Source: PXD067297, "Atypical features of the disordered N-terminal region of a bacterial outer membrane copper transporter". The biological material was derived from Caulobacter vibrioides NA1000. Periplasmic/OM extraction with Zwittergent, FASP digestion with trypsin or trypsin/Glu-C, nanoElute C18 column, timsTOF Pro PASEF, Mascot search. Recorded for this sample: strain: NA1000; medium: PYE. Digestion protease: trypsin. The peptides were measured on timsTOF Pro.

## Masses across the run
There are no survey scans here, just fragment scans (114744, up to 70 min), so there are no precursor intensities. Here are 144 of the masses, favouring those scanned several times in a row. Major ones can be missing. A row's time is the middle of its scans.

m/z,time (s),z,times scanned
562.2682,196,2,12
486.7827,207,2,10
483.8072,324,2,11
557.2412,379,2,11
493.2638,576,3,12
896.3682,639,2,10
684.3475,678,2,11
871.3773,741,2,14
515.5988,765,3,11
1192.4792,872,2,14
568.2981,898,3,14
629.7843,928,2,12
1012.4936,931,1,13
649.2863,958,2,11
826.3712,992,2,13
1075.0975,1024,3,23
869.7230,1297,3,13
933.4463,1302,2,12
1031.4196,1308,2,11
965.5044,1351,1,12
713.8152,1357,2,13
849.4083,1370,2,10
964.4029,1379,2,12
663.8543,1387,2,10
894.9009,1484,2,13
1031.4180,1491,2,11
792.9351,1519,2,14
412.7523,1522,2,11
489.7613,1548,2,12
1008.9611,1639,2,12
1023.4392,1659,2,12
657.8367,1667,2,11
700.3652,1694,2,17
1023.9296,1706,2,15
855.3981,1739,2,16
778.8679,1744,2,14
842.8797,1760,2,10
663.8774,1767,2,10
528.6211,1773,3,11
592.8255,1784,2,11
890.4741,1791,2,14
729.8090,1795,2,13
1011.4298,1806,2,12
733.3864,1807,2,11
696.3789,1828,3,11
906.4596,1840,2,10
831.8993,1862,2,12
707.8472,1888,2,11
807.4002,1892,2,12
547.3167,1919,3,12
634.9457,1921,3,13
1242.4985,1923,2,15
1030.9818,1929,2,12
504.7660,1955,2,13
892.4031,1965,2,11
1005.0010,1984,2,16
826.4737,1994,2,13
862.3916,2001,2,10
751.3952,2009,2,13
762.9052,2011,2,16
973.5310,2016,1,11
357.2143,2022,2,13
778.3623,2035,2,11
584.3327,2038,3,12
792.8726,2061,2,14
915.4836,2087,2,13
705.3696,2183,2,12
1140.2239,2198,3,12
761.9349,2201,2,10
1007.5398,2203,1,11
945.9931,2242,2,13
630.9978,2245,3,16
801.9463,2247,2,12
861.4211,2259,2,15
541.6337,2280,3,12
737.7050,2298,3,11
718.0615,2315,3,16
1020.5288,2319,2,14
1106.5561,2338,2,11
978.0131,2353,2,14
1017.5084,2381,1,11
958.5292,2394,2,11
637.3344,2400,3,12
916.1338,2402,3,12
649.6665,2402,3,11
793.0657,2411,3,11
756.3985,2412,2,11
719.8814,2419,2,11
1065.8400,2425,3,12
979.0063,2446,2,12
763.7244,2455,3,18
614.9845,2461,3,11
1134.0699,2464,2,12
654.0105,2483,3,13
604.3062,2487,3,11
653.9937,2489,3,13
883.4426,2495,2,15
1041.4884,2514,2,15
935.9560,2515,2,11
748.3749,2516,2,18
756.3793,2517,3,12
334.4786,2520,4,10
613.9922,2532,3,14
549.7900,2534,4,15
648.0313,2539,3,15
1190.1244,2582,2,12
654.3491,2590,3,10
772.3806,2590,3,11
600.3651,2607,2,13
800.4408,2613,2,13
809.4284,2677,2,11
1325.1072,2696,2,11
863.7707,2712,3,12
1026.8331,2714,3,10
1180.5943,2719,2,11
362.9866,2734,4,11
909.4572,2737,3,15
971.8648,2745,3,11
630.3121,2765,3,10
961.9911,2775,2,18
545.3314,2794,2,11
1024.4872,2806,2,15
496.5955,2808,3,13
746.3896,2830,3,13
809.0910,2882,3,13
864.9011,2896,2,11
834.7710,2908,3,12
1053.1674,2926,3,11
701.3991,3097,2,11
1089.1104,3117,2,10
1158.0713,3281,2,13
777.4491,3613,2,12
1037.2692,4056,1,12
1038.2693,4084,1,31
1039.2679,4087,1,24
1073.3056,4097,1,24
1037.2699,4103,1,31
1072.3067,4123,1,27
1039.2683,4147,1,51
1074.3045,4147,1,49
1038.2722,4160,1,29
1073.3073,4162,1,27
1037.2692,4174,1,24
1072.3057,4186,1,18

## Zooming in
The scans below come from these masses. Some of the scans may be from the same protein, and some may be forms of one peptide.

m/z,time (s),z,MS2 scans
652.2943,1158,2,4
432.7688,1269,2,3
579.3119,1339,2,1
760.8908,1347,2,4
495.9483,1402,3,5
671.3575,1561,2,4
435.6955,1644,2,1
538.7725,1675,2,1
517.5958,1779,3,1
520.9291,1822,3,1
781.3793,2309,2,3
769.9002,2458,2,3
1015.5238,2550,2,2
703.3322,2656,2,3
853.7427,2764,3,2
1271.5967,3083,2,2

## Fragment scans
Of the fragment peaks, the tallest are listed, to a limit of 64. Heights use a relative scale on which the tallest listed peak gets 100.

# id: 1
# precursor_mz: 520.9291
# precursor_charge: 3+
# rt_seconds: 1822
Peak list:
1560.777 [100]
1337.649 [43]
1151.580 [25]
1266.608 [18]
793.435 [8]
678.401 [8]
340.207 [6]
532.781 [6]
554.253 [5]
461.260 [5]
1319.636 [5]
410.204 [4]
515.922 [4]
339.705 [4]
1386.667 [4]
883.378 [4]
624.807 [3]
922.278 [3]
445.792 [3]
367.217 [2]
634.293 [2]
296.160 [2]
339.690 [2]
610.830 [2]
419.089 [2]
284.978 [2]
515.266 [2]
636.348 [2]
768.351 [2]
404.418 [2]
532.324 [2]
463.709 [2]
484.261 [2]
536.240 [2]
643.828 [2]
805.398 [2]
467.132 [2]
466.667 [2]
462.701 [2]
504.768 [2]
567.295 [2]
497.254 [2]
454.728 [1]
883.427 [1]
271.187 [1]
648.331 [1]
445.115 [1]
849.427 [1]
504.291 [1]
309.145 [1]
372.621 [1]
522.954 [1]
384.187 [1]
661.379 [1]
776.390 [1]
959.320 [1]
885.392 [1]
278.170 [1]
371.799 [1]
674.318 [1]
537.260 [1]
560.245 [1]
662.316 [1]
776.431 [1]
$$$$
Proposed sequence: no reliable match

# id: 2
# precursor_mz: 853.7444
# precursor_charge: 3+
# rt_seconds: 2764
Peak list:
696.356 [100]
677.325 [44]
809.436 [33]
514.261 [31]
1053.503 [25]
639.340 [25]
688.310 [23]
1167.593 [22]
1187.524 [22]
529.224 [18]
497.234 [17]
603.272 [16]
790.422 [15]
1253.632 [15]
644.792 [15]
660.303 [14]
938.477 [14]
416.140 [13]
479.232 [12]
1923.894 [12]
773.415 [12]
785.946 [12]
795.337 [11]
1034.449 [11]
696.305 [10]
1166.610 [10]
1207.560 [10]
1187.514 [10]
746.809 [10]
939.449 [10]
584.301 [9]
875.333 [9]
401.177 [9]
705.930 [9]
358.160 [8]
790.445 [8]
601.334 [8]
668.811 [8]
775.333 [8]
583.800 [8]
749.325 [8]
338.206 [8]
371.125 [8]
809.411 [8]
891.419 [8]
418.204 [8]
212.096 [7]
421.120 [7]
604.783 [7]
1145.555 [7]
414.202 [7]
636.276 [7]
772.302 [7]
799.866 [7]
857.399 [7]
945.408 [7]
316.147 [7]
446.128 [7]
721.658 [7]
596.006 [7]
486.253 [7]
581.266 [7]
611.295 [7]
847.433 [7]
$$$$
Proposed sequence: QSGQLYLGDNETSIDELGYDITK
ID confidence: secure, 99%
Fragment assignments: 696.356 (y6) | 677.325 (b6) | 809.436 (y7) | 514.261 (b5) | 1053.503 (y9) | 639.340 (y5) | 1187.524 (b11-H2O) | 497.234 (b5-NH3) | 790.422 (b7) | 1253.632 (y11) | 660.303 (b6-NH3) | 938.477 (y8) | 416.140 (internal GDNE) | 1166.610 (y10) | 1207.560 (y22-NH3++) | 584.301 (y10++ isotope) | 401.177 (b4) | 358.160 (internal IDE) | 583.800 (y10++) | 847.433 (b8)

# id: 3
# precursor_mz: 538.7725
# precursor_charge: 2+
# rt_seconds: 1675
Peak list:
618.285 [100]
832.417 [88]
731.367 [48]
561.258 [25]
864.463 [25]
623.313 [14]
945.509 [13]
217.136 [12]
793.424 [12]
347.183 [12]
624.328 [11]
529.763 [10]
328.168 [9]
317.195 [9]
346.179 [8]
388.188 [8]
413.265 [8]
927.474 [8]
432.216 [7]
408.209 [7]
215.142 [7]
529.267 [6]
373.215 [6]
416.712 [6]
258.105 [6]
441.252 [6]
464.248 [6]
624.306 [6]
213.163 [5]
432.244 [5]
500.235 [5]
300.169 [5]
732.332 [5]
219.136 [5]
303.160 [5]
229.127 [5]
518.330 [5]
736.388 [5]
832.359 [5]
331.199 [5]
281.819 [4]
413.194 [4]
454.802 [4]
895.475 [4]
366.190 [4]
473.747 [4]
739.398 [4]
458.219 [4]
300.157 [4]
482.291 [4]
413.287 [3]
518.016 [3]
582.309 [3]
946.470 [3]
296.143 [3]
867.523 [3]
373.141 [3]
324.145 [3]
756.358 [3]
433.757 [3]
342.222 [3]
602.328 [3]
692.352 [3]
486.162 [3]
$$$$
Proposed sequence: MLTLGEDAAR
ID confidence: secure, 99%
Fragment assignments: 618.285 (y6) | 832.417 (y8) | 731.367 (y7) | 561.258 (y5) | 945.509 (y9) | 217.136 (a2) | 529.763 (p-H2O++) | 328.168 (b3-H2O) | 317.195 (y3) | 346.179 (b3) | 927.474 (y9-H2O) | 432.216 (y4) | 416.712 (y8++) | 441.252 (b4-H2O) | 464.248 (y9-H2O++) | 300.169 (y3-NH3) | 229.127 (y2-NH3) | 366.190 (y7++) | 300.157 (internal LGE)

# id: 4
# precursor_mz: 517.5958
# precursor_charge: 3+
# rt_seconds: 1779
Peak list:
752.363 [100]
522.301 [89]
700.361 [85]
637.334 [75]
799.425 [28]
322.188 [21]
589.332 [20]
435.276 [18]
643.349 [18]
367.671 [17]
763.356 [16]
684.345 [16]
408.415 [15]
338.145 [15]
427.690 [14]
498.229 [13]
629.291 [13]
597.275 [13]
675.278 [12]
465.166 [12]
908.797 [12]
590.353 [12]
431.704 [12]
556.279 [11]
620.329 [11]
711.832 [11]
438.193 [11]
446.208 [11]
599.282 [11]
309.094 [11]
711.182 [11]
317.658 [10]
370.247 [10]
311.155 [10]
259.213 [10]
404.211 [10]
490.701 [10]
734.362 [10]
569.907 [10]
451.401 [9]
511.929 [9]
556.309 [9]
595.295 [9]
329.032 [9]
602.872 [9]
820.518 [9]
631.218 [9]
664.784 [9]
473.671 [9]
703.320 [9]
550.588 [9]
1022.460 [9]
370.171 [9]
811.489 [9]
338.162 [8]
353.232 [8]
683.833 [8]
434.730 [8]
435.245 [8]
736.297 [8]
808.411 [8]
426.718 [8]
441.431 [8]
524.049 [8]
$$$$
Proposed sequence: KQIADSGVDDSIFR
ID confidence: secure, 99%
Fragment assignments: 752.363 (y6) | 522.301 (y4) | 700.361 (b7) | 637.334 (y5) | 799.425 (b8) | 322.188 (y2) | 435.276 (y3) | 643.349 (b6) | 367.671 (y6-H2O++) | 446.208 (y8-NH3++) | 370.247 (b3) | 511.929 (p-NH3+++) | 556.309 (b5) | 703.320 (y13-NH3++)

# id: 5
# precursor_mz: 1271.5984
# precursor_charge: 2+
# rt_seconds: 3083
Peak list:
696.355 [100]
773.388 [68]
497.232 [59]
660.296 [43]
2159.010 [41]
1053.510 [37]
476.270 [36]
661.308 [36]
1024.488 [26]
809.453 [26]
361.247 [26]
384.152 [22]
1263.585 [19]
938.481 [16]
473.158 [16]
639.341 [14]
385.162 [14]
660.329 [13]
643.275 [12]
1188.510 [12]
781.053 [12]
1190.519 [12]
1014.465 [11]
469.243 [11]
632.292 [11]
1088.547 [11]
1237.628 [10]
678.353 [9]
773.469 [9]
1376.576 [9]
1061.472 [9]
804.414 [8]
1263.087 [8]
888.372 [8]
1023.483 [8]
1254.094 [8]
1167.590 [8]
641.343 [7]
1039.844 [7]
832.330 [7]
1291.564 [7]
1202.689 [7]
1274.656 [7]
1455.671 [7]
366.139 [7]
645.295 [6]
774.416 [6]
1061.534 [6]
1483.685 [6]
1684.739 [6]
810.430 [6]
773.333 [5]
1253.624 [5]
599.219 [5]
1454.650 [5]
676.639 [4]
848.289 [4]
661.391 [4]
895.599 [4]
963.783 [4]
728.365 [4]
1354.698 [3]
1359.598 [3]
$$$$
Relative to scan 2, the neutral mass is about 17.03 Da lighter. Recurring here: that scan's y5, y6, y7, y8, y9 and y11. Moved by the same mass: that scan's b4 to 384.152, b5 to 497.232, b6 to 660.296, b7 to 773.388.
Proposed sequence: (-17.03)-QSGQLYLGDNETSIDELGYDITK
ID confidence: secure, 99%
Fragment assignments: 696.355 (y6) | 773.388 (b7) | 497.232 (b5) | 660.296 (b6) | 2159.010 (y19) | 1053.510 (y9) | 476.270 (y4) | 809.453 (y7) | 361.247 (y3) | 384.152 (b4) | 1263.585 (p-NH3++ isotope) | 938.481 (y8) | 639.341 (y5) | 643.275 (b6-NH3) | 1188.510 (b11) | 1014.465 (y18-H2O++) | 469.243 (a5) | 678.353 (y6-H2O) | 1376.576 (b13) | 1263.087 (p-NH3++) | 1023.483 (y18++) | 366.139 (b4-H2O) | 1253.624 (y11) | 1354.698 (y12)

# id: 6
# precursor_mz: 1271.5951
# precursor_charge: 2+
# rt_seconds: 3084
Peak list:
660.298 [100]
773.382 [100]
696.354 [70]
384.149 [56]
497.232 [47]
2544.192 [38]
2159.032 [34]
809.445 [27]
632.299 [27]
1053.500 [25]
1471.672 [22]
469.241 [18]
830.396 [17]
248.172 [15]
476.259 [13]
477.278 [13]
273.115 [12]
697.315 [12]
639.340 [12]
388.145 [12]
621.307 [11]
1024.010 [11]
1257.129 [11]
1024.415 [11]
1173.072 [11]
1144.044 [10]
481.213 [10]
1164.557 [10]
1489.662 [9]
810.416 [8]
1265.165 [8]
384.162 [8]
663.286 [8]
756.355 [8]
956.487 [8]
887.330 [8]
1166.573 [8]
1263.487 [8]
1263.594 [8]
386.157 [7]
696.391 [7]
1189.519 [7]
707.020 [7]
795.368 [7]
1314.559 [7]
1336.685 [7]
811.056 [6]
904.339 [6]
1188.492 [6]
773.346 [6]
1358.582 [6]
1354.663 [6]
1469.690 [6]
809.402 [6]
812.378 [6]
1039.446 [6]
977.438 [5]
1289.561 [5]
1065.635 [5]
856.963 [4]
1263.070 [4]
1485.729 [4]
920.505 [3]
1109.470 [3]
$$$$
The same precursor as scan 5 and at about the same time. Recurring here: scan 5's b7, b11, y4, y5, y6, y7, y9 and y19.
Proposed sequence: (-17.03)-QSGQLYLGDNETSIDELGYDITK
ID confidence: secure, 99%
Fragment assignments: 660.298 (b6) | 773.382 (b7) | 696.354 (y6) | 384.149 (b4) | 497.232 (b5) | 2159.032 (y19) | 809.445 (y7) | 632.299 (a6) | 1053.500 (y9) | 1471.672 (b14-H2O) | 469.241 (a5) | 830.396 (b8) | 476.259 (y4) | 273.115 (internal SGQ) | 639.340 (y5) | 1144.044 (y20++) | 1489.662 (b14) | 756.355 (b7-NH3) | 1166.573 (y10) | 1336.685 (y12-H2O) | 1188.492 (b11) | 1358.582 (b13-H2O) | 1354.663 (y12) | 812.378 (b8-H2O) | 1289.561 (b12) | 1263.070 (p-NH3++)

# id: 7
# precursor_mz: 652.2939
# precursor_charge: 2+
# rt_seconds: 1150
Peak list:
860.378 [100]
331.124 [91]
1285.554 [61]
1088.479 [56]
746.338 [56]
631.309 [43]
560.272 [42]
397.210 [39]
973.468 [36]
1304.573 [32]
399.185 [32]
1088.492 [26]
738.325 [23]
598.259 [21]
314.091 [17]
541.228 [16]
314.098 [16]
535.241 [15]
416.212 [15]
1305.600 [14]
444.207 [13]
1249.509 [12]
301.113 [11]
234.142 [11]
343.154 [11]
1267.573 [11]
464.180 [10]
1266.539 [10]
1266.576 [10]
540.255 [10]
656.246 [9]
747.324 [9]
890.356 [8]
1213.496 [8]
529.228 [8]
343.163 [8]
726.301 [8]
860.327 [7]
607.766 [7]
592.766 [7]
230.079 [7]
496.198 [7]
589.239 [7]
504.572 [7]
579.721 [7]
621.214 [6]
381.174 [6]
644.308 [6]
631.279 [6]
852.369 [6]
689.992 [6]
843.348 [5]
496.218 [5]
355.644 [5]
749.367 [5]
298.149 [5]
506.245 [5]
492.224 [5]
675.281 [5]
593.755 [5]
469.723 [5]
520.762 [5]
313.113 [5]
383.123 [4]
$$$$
Proposed sequence: not identified

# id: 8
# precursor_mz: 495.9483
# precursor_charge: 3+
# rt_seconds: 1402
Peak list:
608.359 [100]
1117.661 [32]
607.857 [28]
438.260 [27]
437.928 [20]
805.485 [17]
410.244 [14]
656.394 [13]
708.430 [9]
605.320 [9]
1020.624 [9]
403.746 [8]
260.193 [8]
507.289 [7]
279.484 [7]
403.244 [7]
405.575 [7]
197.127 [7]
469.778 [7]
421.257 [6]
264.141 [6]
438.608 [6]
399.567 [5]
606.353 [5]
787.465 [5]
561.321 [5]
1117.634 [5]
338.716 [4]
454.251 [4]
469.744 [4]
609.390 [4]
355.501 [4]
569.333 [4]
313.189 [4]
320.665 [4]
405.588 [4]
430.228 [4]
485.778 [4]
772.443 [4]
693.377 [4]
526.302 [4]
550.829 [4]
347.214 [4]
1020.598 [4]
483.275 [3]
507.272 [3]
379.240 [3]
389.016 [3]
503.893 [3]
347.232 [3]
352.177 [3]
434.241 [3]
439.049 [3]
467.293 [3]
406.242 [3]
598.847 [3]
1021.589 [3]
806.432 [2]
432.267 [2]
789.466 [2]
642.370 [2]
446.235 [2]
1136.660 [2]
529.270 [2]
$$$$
Proposed sequence: SSPPPSKPVYVSIK
ID confidence: secure, 99%
Fragment assignments: 1117.661 (y10) | 607.857 (y11++) | 438.260 (y12+++ isotope) | 437.928 (y12+++) | 805.485 (y7) | 656.394 (y12++) | 708.430 (y6) | 605.320 (b12-NH3++) | 260.193 (y2) | 507.289 (internal PPPSK) | 403.244 (y7++) | 405.575 (y11+++) | 787.465 (y7-H2O) | 313.189 (internal PSK) | 550.829 (y10-NH3++) | 1020.598 (y9) | 347.232 (y3) | 467.293 (y8++) | 598.847 (y11-H2O++)

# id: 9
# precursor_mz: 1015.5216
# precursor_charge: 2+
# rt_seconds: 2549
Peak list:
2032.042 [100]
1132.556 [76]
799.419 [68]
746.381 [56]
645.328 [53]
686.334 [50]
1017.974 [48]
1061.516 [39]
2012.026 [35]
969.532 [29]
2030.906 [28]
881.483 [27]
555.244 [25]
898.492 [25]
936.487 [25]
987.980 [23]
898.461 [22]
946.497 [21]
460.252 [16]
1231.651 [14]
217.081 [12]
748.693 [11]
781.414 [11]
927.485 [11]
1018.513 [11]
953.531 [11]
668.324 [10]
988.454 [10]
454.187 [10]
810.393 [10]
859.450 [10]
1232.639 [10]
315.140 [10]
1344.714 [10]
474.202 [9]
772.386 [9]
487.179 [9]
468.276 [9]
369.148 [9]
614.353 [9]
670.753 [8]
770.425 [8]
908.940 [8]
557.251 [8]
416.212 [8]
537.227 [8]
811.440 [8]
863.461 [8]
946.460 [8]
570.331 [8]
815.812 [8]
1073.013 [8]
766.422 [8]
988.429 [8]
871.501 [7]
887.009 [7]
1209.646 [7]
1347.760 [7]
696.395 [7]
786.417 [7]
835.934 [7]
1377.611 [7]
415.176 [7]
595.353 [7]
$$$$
Proposed sequence: ASPSETILVADSLTGQDAVR
ID confidence: secure, 99%
Fragment assignments: 1132.556 (y11) | 799.419 (b8) | 746.381 (y7) | 645.328 (y6) | 686.334 (b7) | 1061.516 (y10) | 969.532 (b10) | 555.244 (b6-H2O) | 898.492 (b9) | 936.487 (y18++) | 946.497 (y9) | 460.252 (y4) | 1231.651 (y12) | 217.081 (internal SE) | 781.414 (b8-H2O) | 927.485 (y18-H2O++) | 668.324 (b7-H2O) | 454.187 (b5-H2O) | 859.450 (y8) | 1344.714 (y13) | 835.934 (y16-NH3++)

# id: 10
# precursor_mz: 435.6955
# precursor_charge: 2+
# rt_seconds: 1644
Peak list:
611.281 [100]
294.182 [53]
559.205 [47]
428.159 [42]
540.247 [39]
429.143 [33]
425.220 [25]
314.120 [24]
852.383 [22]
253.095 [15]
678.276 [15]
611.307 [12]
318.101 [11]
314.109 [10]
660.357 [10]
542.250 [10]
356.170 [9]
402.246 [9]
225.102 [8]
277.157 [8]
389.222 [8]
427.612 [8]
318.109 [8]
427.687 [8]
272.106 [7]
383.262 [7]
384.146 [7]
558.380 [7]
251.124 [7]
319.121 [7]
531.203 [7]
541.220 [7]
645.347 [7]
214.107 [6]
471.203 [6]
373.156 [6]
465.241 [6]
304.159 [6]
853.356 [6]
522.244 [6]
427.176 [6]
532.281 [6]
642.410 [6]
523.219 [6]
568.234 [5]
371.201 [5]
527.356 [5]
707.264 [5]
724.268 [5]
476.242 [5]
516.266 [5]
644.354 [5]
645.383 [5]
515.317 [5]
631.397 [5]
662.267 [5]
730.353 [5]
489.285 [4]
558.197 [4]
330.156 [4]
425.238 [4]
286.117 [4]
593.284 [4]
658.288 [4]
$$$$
Proposed sequence: QMADMFK
ID confidence: secure, 99%
Fragment assignments: 611.281 (y5) | 294.182 (y2) | 559.205 (b5-H2O) | 428.159 (b4-H2O) | 540.247 (y4) | 429.143 (b4-NH3) | 425.220 (y3) | 314.120 (b3-NH3) | 277.157 (y2-NH3) | 318.109 (internal MAD) | 522.244 (y4-H2O) | 427.176 (p-NH3++) | 523.219 (y4-NH3) | 724.268 (b6)

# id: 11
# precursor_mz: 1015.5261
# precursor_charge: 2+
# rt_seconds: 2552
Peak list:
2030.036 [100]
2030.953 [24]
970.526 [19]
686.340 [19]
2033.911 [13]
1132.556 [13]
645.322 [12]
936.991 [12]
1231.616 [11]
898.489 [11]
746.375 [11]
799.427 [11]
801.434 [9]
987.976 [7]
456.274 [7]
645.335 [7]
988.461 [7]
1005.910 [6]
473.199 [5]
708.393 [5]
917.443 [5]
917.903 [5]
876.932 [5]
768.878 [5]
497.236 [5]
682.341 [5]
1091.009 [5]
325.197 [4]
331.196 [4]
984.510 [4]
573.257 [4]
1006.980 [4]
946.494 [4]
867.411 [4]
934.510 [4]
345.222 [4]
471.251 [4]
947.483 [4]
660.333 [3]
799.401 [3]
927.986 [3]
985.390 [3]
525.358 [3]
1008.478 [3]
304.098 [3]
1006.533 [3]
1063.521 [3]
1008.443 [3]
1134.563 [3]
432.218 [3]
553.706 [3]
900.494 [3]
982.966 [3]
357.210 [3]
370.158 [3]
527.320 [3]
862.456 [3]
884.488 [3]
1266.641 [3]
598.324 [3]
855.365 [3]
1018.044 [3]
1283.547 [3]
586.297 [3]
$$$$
The same precursor as scan 9 and at about the same time. Shared peaks include scan 9's b7, b8, b9, y6, y7, y9 and y11.
Proposed sequence: ASPSETILVADSLTGQDAVR
ID confidence: probable, 90%
Fragment assignments: 2030.036 (p) | 686.340 (b7) | 1132.556 (y11) | 1231.616 (y12) | 898.489 (b9) | 746.375 (y7) | 799.427 (b8) | 645.335 (y6) | 573.257 (b6) | 946.494 (y9) | 345.222 (y3) | 927.986 (y18-NH3++) | 1006.533 (p-H2O++) | 1266.641 (b13-H2O)

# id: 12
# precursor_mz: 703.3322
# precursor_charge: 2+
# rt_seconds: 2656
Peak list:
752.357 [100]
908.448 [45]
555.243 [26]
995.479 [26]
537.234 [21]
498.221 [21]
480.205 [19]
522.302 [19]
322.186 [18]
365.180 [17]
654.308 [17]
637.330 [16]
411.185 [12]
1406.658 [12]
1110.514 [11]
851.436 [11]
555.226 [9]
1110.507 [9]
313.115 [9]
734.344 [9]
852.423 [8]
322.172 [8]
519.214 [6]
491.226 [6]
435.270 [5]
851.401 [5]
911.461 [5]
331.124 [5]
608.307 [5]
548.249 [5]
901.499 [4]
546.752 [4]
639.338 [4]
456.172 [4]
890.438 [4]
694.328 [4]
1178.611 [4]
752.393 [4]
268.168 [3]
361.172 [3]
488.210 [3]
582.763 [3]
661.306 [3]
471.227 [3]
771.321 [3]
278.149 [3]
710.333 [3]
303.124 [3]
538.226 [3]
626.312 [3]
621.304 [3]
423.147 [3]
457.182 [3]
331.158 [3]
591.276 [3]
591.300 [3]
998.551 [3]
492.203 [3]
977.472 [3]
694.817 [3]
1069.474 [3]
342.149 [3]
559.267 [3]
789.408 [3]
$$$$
Relative to scan 4, the neutral mass is about 145.12 Da lighter. The peaks in common include scan 4's y2, y3, y4, y5 and y6. Shifted by that mass: scan 4's b5 to 411.185 (b4 here), b6 to 498.221 (b5 here), b7 to 555.243 (b6 here), b8 to 654.308 (b7 here).
Proposed sequence: (-17.03)-QIADSGVDDSIFR
ID confidence: secure, 99%
Fragment assignments: 752.357 (y6) | 908.448 (y8) | 555.243 (b6) | 995.479 (y9) | 537.234 (b6-H2O) | 498.221 (b5) | 480.205 (b5-H2O) | 522.302 (y4) | 322.186 (y2) | 654.308 (b7) | 637.330 (y5) | 411.185 (b4) | 851.436 (y7) | 1110.507 (y10) | 734.344 (y6-H2O) | 435.270 (y3) | 331.124 (internal ADSG) | 546.752 (y10-H2O++) | 890.438 (y8-H2O) | 694.328 (p-H2O++) | 268.168 (a3) | 582.763 (y11-NH3++) | 278.149 (b3-H2O) | 626.312 (a7) | 591.276 (y11++) | 977.472 (y9-H2O) | 694.817 (p-NH3++)

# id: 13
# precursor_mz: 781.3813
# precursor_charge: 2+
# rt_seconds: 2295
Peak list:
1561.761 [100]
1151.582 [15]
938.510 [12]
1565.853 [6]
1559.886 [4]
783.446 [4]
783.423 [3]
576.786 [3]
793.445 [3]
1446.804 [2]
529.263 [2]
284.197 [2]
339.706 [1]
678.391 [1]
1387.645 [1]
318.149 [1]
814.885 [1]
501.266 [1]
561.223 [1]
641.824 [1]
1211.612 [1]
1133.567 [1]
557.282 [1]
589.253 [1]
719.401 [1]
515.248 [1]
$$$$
Relative to scan 12, the neutral mass is about 156.10 Da heavier. Moved by the same mass: scan 12's y4 to 678.391 (y5 here), y5 to 793.445 (y6 here), y9 to 1151.582 (y10 here).
Proposed sequence: (-17.03)-QIADSGVDDSIFRR
ID confidence: probable, 90%
Fragment assignments: 1561.761 (p) | 1151.582 (y10) | 793.445 (y6) | 678.391 (y5) | 1387.645 (b13) | 1133.567 (y10-H2O)

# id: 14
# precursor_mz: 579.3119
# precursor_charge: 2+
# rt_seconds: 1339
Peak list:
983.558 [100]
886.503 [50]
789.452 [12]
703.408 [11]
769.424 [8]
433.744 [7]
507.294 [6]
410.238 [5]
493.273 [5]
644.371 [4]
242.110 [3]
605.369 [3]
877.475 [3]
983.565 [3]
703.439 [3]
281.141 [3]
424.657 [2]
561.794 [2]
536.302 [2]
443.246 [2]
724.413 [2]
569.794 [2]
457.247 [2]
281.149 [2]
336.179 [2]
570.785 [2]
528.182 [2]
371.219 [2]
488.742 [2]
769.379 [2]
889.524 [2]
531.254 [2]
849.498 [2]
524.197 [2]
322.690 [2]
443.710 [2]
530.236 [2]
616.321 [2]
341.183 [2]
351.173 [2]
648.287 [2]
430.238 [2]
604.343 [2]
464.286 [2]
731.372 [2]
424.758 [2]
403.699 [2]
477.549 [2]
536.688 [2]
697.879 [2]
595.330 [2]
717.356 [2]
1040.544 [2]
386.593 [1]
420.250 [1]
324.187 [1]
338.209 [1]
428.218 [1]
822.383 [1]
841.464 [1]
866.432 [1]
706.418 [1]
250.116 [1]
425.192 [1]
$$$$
Proposed sequence: SSPPPSKPVYV
ID confidence: secure, 99%
Fragment assignments: 983.558 (y9) | 886.503 (y8) | 789.452 (y7) | 507.294 (internal PPPSK) | 410.238 (internal PPSK) | 605.369 (y5) | 877.475 (b9) | 281.149 (y2) | 341.183 (b7++) | 430.238 (b9-H2O++) | 604.343 (internal PPPSKP) | 1040.544 (b10)

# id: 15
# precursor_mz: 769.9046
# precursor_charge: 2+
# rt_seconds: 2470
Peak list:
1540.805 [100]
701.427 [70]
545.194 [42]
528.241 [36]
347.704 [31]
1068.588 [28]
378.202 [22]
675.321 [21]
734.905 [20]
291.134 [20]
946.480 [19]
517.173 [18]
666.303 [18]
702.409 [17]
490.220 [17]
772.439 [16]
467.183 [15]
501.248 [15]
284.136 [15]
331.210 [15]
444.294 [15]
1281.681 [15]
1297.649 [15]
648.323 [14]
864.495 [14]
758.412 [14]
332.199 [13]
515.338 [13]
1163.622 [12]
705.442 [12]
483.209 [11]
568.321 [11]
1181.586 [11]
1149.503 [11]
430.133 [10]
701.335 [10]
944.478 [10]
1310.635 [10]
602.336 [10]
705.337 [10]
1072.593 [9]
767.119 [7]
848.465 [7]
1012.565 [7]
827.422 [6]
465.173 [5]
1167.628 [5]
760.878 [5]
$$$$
Proposed sequence: LQDNGFYSVALVGR
ID confidence: secure, 99%
Fragment assignments: 701.427 (y7) | 528.241 (b5) | 1068.588 (y10) | 675.321 (b6) | 331.210 (y3) | 444.294 (y4) | 1297.649 (y12) | 864.495 (y8) | 515.338 (y5)

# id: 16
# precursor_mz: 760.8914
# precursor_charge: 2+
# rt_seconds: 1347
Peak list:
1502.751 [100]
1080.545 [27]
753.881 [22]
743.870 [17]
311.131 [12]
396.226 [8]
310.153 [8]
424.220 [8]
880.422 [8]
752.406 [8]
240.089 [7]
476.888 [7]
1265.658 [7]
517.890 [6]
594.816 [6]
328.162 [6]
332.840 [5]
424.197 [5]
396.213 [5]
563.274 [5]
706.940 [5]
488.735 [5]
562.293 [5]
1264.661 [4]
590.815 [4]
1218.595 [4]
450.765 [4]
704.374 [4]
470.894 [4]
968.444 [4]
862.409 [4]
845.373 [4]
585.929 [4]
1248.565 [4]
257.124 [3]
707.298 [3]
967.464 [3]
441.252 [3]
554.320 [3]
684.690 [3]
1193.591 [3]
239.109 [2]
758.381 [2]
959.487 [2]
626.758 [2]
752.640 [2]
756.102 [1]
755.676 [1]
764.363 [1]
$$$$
Proposed sequence: QQAIISSMTKEER
ID confidence: probable, 90%
Fragment assignments: 1080.545 (y9) | 311.131 (b3-NH3) | 310.153 (b3-H2O) | 424.220 (b4-NH3) | 880.422 (y7) | 1265.658 (y11 isotope) | 328.162 (b3) | 1264.661 (y11) | 862.409 (y7-H2O) | 257.124 (b2) | 967.464 (y8) | 441.252 (b4) | 554.320 (b5)

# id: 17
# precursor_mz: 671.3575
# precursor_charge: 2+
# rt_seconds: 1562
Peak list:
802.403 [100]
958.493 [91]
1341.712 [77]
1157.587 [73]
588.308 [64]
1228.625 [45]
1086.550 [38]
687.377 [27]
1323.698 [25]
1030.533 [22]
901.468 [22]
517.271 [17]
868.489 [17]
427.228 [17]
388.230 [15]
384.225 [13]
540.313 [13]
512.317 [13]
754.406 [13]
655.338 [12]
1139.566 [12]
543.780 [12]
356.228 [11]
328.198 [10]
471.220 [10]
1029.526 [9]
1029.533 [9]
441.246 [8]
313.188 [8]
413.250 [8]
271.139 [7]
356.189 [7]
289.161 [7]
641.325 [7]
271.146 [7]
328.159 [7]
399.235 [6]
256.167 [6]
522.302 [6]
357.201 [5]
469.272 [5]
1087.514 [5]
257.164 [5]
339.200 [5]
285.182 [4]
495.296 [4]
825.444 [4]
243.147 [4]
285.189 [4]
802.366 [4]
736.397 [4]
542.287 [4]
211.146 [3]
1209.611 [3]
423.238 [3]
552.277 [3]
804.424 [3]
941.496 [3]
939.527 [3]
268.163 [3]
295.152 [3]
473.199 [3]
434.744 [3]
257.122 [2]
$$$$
Proposed sequence: IAAGAGVDVAEVNR
ID confidence: secure, 99%
Fragment assignments: 802.403 (y7) | 958.493 (y9) | 1341.712 (p) | 1157.587 (y12) | 588.308 (y5) | 1228.625 (y13) | 1086.550 (y11) | 687.377 (y6) | 901.468 (y8) | 517.271 (y4) | 388.230 (y3) | 384.225 (b5) | 540.313 (b7) | 512.317 (a7) | 754.406 (b9) | 655.338 (b8) | 543.780 (y11++) | 356.228 (a5) | 1029.533 (y10) | 441.246 (b6) | 313.188 (b4) | 413.250 (a6) | 271.139 (internal AAGA) | 289.161 (y2) | 256.167 (b3) | 522.302 (b7-H2O) | 825.444 (b10) | 285.189 (a4) | 736.397 (b9-H2O) | 423.238 (b6-H2O) | 257.122 (internal AGAG)

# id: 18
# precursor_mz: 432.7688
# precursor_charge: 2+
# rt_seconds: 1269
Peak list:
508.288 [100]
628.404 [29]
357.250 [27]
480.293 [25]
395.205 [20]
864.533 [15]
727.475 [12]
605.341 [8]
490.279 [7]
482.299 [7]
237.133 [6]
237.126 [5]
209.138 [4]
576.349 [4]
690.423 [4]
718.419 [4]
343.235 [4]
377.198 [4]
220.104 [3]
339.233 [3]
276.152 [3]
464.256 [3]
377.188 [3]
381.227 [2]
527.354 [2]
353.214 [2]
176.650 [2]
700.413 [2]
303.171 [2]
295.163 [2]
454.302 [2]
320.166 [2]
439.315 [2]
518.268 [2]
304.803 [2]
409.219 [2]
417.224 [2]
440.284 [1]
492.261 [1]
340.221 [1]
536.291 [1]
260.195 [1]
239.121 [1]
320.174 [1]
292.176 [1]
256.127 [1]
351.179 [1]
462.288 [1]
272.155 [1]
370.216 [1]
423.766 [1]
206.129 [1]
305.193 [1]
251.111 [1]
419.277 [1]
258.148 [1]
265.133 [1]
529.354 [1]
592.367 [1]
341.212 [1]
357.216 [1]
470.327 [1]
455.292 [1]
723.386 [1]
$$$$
Proposed sequence: HVTGLPIK
ID confidence: secure, 99%
Fragment assignments: 508.288 (b5) | 628.404 (y6) | 357.250 (y3) | 480.293 (a5) | 395.205 (b4) | 864.533 (p) | 727.475 (y7) | 605.341 (b6) | 490.279 (b5-H2O) | 237.133 (b2) | 209.138 (a2) | 718.419 (b7) | 377.198 (b4-H2O) | 527.354 (y5) | 700.413 (b7-H2O) | 303.171 (b6++) | 340.221 (y3-NH3) | 260.195 (y2) | 320.174 (b3-H2O) | 423.766 (p-H2O++) | 470.327 (y4)

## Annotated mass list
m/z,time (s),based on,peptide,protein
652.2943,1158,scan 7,no label,-
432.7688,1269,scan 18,HVTGLPIK,srp
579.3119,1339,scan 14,SSPPPSKPVYV,exbD
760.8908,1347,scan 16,QQAIISSMTKEER,srp
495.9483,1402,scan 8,SSPPPSKPVYVSIK,exbD
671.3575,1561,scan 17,IAAGAGVDVAEVNR,srp
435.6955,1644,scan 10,QMADMFK,srp
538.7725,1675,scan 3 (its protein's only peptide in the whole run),MLTLGEDAAR,FecCD-family transporter protein (A0A0H3C6W6) (rests on one peptide)
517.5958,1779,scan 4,KQIADSGVDDSIFR,srp
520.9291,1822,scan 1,no label,-
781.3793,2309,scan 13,(-17.03)-QIADSGVDDSIFRR,srp
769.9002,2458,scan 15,LQDNGFYSVALVGR,exbD
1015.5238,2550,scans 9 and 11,ASPSETILVADSLTGQDAVR,srp
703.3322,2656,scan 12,(-17.03)-QIADSGVDDSIFR,srp
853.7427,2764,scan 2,QSGQLYLGDNETSIDELGYDITK,exbD
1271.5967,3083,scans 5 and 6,(-17.03)-QSGQLYLGDNETSIDELGYDITK,exbD

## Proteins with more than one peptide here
- Scans 2, 5, 6, 8, 14 and 15: 4 peptides of TonB accessory protein exbD (exbD, A0A0H3C9Q8). These scans cover residues 59-95 and 127-140 of its 144 residues.
- Scans 4, 9, 10, 11, 12, 13, 16, 17 and 18: 8 peptides of Signal recognition particle protein (srp, A0A0H3CCF4). These scans cover residues 213-232, 265-272, 362-389, 403-416 and 423-429 of its 508 residues.